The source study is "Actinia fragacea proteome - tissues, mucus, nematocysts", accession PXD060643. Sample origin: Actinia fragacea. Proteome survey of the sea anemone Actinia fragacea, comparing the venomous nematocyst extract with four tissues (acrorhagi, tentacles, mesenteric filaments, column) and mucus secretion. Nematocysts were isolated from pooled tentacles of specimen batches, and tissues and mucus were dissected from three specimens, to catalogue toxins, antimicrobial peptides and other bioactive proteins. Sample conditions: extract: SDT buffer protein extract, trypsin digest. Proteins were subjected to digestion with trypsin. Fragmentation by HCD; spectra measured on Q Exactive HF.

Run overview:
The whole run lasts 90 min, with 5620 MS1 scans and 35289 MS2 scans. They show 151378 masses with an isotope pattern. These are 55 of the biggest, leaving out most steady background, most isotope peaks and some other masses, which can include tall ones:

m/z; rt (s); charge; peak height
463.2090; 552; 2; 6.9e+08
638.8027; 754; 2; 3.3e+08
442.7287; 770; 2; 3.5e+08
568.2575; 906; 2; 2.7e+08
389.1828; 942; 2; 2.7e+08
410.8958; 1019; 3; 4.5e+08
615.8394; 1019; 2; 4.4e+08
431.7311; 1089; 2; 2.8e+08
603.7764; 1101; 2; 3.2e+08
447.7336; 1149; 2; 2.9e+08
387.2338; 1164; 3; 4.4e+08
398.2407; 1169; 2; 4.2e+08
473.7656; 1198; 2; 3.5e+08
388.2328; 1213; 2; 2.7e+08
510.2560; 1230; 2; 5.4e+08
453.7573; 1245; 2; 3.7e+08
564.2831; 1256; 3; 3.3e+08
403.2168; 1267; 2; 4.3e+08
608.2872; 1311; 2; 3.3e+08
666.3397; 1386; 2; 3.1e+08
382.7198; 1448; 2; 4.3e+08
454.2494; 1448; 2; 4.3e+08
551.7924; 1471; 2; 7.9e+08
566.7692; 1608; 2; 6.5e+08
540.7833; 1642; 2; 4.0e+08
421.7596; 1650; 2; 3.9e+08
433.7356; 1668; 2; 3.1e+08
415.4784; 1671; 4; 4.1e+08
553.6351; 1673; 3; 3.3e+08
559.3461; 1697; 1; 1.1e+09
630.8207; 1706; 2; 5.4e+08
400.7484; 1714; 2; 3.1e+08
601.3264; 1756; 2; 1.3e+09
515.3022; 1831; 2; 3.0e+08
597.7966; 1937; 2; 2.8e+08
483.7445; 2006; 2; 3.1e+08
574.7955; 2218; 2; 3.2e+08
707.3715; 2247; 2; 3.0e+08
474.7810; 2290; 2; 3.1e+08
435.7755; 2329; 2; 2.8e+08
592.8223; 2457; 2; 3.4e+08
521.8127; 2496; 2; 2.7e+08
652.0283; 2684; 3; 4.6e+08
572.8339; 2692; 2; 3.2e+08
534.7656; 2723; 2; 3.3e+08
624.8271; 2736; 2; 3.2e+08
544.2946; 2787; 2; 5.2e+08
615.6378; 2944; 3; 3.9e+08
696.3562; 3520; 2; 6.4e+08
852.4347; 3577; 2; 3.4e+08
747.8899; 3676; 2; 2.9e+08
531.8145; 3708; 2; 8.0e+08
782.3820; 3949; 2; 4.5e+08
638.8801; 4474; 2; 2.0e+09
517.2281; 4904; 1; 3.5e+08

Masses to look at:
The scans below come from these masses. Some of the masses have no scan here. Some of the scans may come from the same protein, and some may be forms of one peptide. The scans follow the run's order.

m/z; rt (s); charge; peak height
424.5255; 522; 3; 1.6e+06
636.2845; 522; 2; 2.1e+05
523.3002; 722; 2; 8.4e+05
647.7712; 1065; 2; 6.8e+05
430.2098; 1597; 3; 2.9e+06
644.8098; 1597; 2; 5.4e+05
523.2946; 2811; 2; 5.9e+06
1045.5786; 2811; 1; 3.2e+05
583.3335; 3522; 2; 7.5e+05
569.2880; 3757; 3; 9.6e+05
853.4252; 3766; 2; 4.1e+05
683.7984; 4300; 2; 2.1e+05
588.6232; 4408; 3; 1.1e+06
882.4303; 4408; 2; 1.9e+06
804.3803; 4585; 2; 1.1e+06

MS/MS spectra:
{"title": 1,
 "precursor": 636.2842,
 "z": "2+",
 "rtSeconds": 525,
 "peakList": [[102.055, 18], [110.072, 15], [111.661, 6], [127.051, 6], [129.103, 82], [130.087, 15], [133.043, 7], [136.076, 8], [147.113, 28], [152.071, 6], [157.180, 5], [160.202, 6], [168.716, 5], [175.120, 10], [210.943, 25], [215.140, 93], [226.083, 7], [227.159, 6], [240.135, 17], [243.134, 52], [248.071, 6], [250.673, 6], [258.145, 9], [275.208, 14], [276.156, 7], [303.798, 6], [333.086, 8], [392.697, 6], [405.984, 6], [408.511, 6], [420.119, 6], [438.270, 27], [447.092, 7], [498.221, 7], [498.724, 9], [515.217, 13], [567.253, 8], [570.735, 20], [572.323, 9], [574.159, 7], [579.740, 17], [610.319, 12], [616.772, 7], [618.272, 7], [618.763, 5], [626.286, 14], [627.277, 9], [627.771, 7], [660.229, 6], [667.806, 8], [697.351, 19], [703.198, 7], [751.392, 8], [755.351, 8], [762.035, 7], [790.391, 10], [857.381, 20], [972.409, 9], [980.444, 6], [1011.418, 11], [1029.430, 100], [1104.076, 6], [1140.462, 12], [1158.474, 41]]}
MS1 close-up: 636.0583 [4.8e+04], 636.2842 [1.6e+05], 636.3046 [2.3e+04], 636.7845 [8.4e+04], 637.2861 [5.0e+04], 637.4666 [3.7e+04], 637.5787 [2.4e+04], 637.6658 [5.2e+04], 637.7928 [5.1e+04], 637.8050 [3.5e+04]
Identified fragments: y1 +K at 147.11; y2 +K at 275.21; y3 +Y at 438.27; y5 +GD at 610.32; y6 +S at 697.35; y7 +C(cam) at 857.38; y8 +D at 972.41; y9 +G at 1029.43; y9 2+ at 515.22; y10 +E at 1158.47; y10 2+ at 579.74; b2 +IE at 243.13; y1-H2O at 129.10; y1-NH3 at 130.09; y9-H2O at 1011.42; y10-H2O at 1140.46; y10-H2O 2+ at 570.74; a2 at 215.14; p-H2O 2+ at 627.28; p-NH3 2+ at 627.77; int(C(cam)S) at 248.07; int(GDC(cam)) at 333.09; int(GDC(cam)S) at 420.12; imm. E at 102.06; imm. C(cam) at 133.04; imm. Y at 136.08
Peptide candidates:
  IEGDC(cam)SGDYKK - very strong, 99%

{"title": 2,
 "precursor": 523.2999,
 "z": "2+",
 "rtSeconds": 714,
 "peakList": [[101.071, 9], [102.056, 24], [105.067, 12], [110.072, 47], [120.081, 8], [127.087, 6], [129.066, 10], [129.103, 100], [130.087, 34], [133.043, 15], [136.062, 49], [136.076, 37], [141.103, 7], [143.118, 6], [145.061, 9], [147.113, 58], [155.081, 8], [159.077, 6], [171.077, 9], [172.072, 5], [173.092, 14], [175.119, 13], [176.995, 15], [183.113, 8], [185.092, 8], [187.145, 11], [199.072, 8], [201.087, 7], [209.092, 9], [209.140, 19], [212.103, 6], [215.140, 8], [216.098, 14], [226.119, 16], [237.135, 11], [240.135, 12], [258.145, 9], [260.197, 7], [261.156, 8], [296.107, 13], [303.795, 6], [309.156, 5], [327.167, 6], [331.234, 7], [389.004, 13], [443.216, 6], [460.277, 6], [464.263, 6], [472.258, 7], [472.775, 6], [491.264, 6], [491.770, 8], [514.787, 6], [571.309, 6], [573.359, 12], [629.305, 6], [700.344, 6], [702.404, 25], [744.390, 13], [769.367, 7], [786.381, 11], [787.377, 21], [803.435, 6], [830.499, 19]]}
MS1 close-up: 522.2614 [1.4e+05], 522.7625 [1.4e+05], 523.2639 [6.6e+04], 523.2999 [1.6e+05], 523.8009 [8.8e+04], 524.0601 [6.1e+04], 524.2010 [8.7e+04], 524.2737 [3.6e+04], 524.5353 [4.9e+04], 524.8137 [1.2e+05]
Identified fragments: y1 +K at 147.11; y2 +I at 260.20; y3 +A at 331.23; y4 +E at 460.28; y5 +I at 573.36; y6 +E at 702.40; y7 +K at 830.50; y8 2+ +N at 472.78; b2 +TN at 216.10; y1-H2O at 129.10; y1-NH3 at 130.09; y8-NH3 2+ at 464.26; b2-NH3 at 199.07; b3-NH3 at 327.17; b7-NH3 at 769.37; p-NH3 2+ at 514.79; int(EIEA) at 443.22; imm. E at 102.06
Peptide candidates:
  TNKEIEAIK - very strong, 99%

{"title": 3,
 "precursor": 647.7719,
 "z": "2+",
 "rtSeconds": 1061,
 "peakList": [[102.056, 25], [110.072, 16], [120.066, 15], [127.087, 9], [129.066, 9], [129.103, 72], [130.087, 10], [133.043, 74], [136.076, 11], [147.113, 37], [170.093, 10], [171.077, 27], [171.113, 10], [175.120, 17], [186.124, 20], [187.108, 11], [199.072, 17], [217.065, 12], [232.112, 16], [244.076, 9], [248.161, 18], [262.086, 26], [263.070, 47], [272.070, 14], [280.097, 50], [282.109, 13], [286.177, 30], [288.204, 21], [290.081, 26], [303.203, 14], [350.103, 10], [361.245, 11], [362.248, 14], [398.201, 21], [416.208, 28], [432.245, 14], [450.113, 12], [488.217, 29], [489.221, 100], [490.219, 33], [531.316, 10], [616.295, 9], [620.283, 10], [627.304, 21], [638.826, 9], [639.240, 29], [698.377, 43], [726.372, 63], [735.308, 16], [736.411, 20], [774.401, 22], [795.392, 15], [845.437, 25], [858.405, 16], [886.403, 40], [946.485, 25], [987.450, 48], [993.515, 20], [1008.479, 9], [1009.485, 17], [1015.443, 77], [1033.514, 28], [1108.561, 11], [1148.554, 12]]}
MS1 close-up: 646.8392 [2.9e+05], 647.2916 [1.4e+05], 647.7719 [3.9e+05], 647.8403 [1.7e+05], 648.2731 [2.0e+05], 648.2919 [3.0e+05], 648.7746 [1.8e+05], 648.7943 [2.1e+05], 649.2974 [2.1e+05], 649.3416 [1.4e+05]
Identified fragments: nothing assigned
Peptide candidates: not identified
Several fragments fit a peptide of similar m/z: M(ox)DSTANEVEGVK [z=2] - y1 at 147.11; b2 at 263.07; y3 at 303.20; b3 at 350.10; y4 at 432.25; y5 at 531.32; y7 at 774.40; y8 at 845.44; y9 at 946.49; y10 at 1033.51

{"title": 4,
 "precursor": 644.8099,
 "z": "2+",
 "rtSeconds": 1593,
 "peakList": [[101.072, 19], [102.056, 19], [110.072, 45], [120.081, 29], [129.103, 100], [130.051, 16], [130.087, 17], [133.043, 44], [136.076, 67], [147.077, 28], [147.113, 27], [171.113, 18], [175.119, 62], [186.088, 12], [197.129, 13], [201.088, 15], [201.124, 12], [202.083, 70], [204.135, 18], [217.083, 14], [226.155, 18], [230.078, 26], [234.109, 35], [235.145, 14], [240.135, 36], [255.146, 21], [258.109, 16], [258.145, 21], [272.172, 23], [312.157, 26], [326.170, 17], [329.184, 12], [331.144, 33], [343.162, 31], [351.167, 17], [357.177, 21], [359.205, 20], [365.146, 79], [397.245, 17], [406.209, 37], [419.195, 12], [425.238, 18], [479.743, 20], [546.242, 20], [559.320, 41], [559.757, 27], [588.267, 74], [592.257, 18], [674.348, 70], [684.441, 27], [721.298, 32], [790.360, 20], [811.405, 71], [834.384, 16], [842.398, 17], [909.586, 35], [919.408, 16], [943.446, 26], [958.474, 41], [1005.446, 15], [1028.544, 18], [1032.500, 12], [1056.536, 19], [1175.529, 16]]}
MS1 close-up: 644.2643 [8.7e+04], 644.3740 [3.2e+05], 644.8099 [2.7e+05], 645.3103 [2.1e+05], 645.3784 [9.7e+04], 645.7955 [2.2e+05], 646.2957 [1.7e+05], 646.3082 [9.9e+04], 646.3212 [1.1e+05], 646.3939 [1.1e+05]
Identified fragments: y1 +R at 175.12; y2 +P at 272.17; y3 +S at 359.21; y5 +SL at 559.32; y6 +D at 674.35; y7 +H at 811.41; y7 2+ at 406.21; y8 +F at 958.47; y8 2+ at 479.74; y9 2+ +C(cam) at 559.76; y10 +G at 1175.53; y10 2+ at 588.27; b2 +IG at 171.11; b3 +C(cam) at 331.14; y2-NH3 at 255.15; imm. H at 110.07; imm. F at 120.08; imm. C(cam) at 133.04
Peptide candidates:
  IGC(cam)FHDSLSPR - very strong, 99%

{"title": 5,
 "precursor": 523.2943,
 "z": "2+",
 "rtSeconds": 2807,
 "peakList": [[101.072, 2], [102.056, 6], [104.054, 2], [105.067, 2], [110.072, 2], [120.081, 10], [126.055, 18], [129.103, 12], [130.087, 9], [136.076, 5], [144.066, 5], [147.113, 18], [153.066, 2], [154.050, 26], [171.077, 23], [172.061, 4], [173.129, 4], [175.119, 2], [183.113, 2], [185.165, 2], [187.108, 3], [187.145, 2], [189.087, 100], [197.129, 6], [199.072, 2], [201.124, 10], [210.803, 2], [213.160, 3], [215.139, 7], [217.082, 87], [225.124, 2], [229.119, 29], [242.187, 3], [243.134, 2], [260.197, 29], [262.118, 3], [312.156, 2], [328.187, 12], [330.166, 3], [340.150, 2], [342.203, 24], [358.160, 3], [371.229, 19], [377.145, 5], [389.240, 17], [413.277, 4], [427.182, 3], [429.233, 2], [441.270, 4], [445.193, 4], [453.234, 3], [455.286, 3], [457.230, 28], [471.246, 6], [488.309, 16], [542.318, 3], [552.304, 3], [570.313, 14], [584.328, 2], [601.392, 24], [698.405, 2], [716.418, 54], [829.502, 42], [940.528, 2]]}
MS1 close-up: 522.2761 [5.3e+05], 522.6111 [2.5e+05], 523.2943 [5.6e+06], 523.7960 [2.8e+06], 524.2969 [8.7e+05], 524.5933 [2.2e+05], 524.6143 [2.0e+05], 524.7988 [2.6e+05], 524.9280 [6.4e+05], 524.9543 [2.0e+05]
Identified fragments: y1 +K at 147.11; y2 +I at 260.20; y3 +E at 389.24; y4 +V at 488.31; y5 +L at 601.39; y6 +D at 716.42; y7 +I at 829.50; b2 +SE at 217.08; b3 +I at 330.17; b4 +D at 445.19; y1-H2O at 129.10; y1-NH3 at 130.09; y2-H2O at 242.19; y3-H2O at 371.23; y6-H2O at 698.41; y8-H2O at 940.53; b2-H2O at 199.07; b3-H2O at 312.16; b4-H2O at 427.18; a2 at 189.09; int(LV-CO) at 185.17; int(ID-CO) at 201.12; int(LV) at 213.16; int(EI-CO) at 215.14; int(EI-H2O) at 225.12; int(ID) at 229.12; int(EI) at 243.13; int(DLV) at 328.19; int(EID-H2O) at 340.15; int(IDL) at 342.20; int(EID) at 358.16; int(IDLV) at 441.27; int(LVEI) at 455.29; int(DLVE) at 457.23; int(EIDL) at 471.25; imm. E at 102.06
Peptide candidates:
  SEIDLVEIK - very strong, 98%

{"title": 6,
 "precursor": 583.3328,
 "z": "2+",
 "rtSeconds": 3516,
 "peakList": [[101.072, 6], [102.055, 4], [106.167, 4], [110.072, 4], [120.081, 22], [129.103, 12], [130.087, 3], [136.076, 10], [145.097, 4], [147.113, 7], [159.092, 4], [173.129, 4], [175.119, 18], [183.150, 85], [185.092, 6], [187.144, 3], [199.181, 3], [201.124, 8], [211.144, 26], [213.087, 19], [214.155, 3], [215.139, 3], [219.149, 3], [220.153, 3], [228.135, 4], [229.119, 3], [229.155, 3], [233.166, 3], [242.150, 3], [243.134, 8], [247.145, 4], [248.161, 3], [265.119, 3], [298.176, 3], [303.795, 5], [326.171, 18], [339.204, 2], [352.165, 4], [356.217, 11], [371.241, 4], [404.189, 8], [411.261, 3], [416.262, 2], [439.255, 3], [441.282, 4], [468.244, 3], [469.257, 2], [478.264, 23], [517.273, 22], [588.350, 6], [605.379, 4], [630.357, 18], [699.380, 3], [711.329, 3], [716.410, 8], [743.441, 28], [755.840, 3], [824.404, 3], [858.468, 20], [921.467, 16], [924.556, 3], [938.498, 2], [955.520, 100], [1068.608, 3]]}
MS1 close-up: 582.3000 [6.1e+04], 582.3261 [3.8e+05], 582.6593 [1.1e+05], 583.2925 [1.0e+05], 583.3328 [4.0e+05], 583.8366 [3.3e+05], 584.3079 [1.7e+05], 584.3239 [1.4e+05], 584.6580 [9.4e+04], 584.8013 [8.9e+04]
Identified fragments: y1 +R at 175.12; y3 +ND at 404.19; y4 +L at 517.27; y5 +L at 630.36; y6 +L at 743.44; y7 +D at 858.47; y8 +P at 955.52; y8 2+ at 478.26; y9 +L at 1068.61; b2 +PL at 211.14; y8-NH3 at 938.50; y8-H2O 2+ at 469.26; a2 at 183.15; int(PD-CO) at 185.09; int(DL-CO) at 201.12; int(PD) at 213.09; int(LN) at 228.14; int(DL) at 229.12; int(LPD) at 326.17; int(LPDL) at 439.26
Peptide candidates:
  PLPDLLLNDR - very strong, 99%

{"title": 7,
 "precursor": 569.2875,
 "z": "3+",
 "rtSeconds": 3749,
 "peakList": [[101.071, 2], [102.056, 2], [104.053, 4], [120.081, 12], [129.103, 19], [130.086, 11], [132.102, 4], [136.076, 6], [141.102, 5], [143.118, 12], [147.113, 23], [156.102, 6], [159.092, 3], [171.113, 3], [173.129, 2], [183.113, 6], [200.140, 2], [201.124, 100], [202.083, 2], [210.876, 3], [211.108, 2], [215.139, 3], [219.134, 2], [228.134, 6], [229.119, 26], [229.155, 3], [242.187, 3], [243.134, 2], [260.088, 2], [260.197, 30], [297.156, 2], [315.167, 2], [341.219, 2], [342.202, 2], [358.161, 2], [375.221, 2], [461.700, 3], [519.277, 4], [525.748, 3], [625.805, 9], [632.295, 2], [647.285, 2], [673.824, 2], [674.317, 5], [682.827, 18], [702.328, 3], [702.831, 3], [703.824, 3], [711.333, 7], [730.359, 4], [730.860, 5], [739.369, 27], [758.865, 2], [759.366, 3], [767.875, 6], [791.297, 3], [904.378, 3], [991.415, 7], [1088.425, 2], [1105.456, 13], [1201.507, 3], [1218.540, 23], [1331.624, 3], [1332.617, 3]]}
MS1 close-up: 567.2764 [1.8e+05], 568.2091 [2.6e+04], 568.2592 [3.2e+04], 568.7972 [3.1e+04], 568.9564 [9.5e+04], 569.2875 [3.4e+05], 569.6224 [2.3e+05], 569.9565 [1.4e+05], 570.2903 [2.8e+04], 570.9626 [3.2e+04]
Identified fragments: y1 +K at 147.11; y2 +L at 260.20; y3 +D at 375.22; y5 +SG at 519.28; y9 2+ at 525.75; y11 2+ +SI at 625.81; y12 2+ +N at 682.83; y13 2+ +L at 739.37; b2 +DI at 229.12; b3 +L at 342.20; b12 at 1331.62; y1-H2O at 129.10; y1-NH3 at 130.09; y2-H2O at 242.19; y12-H2O 2+ at 673.82; y12-NH3 2+ at 674.32; y13-H2O 2+ at 730.36; y13-NH3 2+ at 730.86; b2-H2O at 211.11; a2 at 201.12; int(LN-CO) at 200.14; int(NS) at 202.08; int(LN) at 228.13; int(SGD) at 260.09; int(LNS-H2O) at 297.16; int(LNS) at 315.17; int(ILN) at 341.22; imm. E at 102.06; imm. M at 104.05; b12 M+1 at 1332.62
Peptide candidates:
  DILNSIDREMSGDLK - very strong, 99%

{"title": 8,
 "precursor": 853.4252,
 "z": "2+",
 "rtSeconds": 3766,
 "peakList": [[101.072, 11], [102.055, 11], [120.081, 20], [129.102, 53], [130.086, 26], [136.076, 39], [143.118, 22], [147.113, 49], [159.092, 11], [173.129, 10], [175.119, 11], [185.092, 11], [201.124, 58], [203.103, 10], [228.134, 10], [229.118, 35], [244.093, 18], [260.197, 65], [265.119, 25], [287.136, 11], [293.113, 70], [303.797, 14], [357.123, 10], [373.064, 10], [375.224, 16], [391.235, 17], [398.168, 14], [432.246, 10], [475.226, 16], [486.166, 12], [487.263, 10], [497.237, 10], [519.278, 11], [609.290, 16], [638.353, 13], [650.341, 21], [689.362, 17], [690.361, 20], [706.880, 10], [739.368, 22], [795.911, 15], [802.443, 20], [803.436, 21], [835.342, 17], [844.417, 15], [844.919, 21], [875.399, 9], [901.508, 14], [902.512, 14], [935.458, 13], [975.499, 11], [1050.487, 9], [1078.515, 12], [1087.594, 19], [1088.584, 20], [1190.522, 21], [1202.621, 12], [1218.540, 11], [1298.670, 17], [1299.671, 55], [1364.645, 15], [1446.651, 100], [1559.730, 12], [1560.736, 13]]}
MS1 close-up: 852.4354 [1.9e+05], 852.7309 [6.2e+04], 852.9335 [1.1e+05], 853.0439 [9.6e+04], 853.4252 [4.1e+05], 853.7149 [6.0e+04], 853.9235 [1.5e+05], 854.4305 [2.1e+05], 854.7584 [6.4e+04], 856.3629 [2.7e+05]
The same neutral mass as scan 7, in a different charge state and at about the same time. The peaks in common include that scan's b2, y1, y2, y3, y5 and y13 2+.
Identified fragments: y1 +K at 147.11; y2 +L at 260.20; y3 +D at 375.22; y4 +G at 432.25; y5 +S at 519.28; y8 +REM at 935.46; y9 +D at 1050.49; y12 +NSI at 1364.65; y13 2+ +L at 739.37; y14 2+ +I at 795.91; b2 +DI at 229.12; b13 at 1446.65; b14 +L at 1559.73; y1-H2O at 129.10; y1-NH3 at 130.09; b6-H2O at 638.35; a2 at 201.12; p-H2O 2+ at 844.42; p-NH3 2+ at 844.92; imm. E at 102.06; b14 M+1 at 1560.74
Peptide candidates:
  DILNSIDREMSGDLK - very strong, 99%

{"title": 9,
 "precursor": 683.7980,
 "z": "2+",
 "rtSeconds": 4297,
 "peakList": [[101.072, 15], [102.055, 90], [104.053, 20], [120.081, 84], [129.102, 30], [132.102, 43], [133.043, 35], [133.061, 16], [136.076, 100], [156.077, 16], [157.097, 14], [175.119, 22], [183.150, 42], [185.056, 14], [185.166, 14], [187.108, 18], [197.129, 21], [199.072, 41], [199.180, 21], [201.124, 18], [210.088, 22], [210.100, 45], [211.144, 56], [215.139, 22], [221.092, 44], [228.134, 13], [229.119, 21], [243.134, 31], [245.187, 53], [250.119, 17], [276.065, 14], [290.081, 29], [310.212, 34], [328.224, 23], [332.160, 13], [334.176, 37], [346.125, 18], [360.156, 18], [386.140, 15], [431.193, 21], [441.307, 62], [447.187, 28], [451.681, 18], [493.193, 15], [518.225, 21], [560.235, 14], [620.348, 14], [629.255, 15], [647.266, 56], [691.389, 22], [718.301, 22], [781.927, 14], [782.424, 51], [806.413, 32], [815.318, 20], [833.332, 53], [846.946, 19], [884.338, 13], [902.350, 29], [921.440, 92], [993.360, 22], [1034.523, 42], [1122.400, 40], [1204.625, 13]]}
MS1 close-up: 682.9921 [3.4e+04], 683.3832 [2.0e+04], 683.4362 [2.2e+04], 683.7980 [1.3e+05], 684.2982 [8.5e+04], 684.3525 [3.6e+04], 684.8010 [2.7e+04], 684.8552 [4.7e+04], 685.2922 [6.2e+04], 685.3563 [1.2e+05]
Identified fragments: y1 +L at 132.10; y2 +L at 245.19; b3 +SPF at 332.16; b4 +D at 447.19; b5 +A at 518.23; b6 +E at 647.27; b7 +A at 718.30; b8 +D at 833.33; b9 +C(cam) at 993.36; b10 +E at 1122.40; b6-H2O at 629.26; b8-H2O at 815.32; a2 at 157.10; int(PFD) at 360.16; int(PFDA) at 431.19; int(PFDAE) at 560.24; imm. E at 102.06; imm. F at 120.08; imm. C(cam) at 133.04
Peptide candidates:
  SPFDAEADC(cam)ELL - very strong, 99%

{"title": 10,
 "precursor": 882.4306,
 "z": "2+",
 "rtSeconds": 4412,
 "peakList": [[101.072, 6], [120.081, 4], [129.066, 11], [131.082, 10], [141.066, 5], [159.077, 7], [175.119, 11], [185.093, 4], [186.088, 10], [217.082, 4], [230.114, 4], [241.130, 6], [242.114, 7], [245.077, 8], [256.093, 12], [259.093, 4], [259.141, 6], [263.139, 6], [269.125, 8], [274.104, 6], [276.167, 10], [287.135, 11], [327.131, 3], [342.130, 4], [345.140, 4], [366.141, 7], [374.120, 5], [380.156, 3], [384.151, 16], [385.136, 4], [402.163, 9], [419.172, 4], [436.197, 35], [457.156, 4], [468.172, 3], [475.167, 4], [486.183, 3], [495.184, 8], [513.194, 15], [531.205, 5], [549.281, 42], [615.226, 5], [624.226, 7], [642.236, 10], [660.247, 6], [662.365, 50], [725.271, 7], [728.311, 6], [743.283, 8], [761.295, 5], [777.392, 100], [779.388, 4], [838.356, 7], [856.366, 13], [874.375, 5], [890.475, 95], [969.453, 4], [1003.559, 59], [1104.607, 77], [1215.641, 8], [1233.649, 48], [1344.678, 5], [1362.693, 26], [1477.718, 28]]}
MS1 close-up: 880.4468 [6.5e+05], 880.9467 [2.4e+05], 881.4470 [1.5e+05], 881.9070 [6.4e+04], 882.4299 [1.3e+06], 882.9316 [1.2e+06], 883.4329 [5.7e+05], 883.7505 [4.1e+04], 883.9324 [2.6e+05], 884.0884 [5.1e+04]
Identified fragments: y1 +R at 175.12; y2 +T at 276.17; y3 +C(cam) at 436.20; y4 +L at 549.28; y5 +I at 662.37; y6 +D at 777.39; y7 +I at 890.48; y8 +L at 1003.56; y9 +T at 1104.61; y10 +E at 1233.65; y11 +E at 1362.69; y12 +D at 1477.72; b2 +GA at 129.07; b3 +G at 186.09; b4 +T at 287.14; b5 +D at 402.16; b6 +E at 531.21; b7 +E at 660.25; b8 +T at 761.30; b9 +L at 874.38; y2-NH3 at 259.14; y3-NH3 at 419.17; y10-H2O at 1215.64; y11-H2O at 1344.68; b4-H2O at 269.13; b5-H2O at 384.15; b6-H2O at 513.19; b7-H2O at 642.24; b8-H2O at 743.28; b9-H2O at 856.37; b10-H2O at 969.45; a2 at 101.07; int(GT-CO) at 131.08; int(GT-H2O) at 141.07; int(GT) at 159.08; int(TD) at 217.08; int(AGT) at 230.11; int(DE) at 245.08; int(GTD-H2O) at 256.09; int(EE) at 259.09; int(GTD) at 274.10; int(AGTD) at 345.14; int(DEE) at 374.12; int(TDEE) at 475.17
Peptide candidates:
  GAGTDEETLIDILC(cam)TR - very strong, 99%

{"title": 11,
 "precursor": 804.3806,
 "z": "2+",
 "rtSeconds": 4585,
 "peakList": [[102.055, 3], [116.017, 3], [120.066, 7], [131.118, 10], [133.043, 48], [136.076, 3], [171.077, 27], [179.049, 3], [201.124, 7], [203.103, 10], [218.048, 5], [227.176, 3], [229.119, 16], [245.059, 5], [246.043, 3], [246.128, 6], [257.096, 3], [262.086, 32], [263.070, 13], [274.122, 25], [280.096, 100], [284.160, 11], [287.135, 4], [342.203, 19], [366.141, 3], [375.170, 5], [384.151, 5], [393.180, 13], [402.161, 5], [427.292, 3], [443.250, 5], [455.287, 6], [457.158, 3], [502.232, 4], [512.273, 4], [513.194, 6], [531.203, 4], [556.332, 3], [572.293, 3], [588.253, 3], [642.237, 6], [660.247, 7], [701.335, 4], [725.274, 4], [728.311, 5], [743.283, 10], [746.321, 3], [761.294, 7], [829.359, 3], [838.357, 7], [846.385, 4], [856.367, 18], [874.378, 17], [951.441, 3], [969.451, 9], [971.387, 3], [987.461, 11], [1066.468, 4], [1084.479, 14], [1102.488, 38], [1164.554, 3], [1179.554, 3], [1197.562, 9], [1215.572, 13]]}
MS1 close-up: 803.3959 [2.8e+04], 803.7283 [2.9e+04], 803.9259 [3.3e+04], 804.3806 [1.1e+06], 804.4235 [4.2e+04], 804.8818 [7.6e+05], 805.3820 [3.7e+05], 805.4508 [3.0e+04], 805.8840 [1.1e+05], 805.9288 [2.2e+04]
Against scan 10, the neutral mass is about 156.10 Da lighter. Recurring here: that scan's b4, b5, b6, b7, b8 and b9. Moved by the same mass: scan 10's y2 to 120.07 (y1 here), y3 to 280.10 (y2 here), y4 to 393.18 (y3 here).
Identified fragments: y1 +T at 120.07; y2 +C(cam) at 280.10; y3 +L at 393.18; b4 at 287.14; b5 +D at 402.16; b6 +E at 531.20; b7 +E at 660.25; b8 +T at 761.29; b9 +L at 874.38; b10 +I at 987.46; b11 +D at 1102.49; b12 +I at 1215.57; y1-H2O at 102.06; y2-H2O at 262.09; y3-H2O at 375.17; b5-H2O at 384.15; b6-H2O at 513.19; b7-H2O at 642.24; b8-H2O at 743.28; b9-H2O at 856.37; b10-H2O at 969.45; b11-H2O at 1084.48; b12-H2O at 1197.56; a9 at 846.39; int(ID-CO) at 201.12; int(LI) at 227.18; int(ID) at 229.12; int(LC(cam)-CO) at 246.13; int(LC(cam)) at 274.12; int(LID) at 342.20; int(TLID) at 443.25; int(LIDI) at 455.29; int(DILC(cam)) at 502.23; imm. C(cam) at 133.04
Peptide candidates:
  GAGTDEETLIDILC(cam)T - very strong, 99%

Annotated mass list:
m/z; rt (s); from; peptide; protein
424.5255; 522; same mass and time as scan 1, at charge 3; IEGDC(cam)SGDYKK; Annexin (A0A6P8JAL5)
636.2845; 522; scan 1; IEGDC(cam)SGDYKK; Annexin (A0A6P8JAL5)
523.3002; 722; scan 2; TNKEIEAIK; Annexin (A0A6P8JAL5)
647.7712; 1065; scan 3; no label; -
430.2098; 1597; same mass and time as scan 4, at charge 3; IGC(cam)FHDSLSPR; Coadhesin-like (A0A6P8I3W4)
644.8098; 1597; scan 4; IGC(cam)FHDSLSPR; Coadhesin-like (A0A6P8I3W4)
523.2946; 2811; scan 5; SEIDLVEIK; Annexin (A0A6P8JAL5)
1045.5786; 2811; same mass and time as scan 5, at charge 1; SEIDLVEIK; Annexin (A0A6P8JAL5)
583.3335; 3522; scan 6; PLPDLLLNDR; Coadhesin-like (A0A6P8I3W4)
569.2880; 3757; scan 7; DILNSIDREMSGDLK; Annexin (A0A6P8JAL5)
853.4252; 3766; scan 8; DILNSIDREMSGDLK; Annexin (A0A6P8JAL5)
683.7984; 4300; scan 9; SPFDAEADC(cam)ELL; Annexin (A0A6P8JAL5)
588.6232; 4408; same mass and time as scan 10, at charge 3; GAGTDEETLIDILC(cam)TR; Annexin (A0A6P8JAL5)
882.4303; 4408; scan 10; GAGTDEETLIDILC(cam)TR; Annexin (A0A6P8JAL5)
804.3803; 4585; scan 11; GAGTDEETLIDILC(cam)T; Annexin (A0A6P8JAL5)

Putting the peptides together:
- Scans 1, 2, 5, 7, 8, 9, 10 and 11: 7 peptides of Annexin (LOC116308481, A0A6P8JAL5, Actinia tenebrosa). These scans cover residues 225-236, 314-338, 432-446, 489-497 and 512-522 of its 531 residues.
- Scans 4 and 6: 2 peptides of Coadhesin-like (LOC116295811, A0A6P8I3W4, Actinia tenebrosa). These scans cover residues 36-56 of its 422 residues.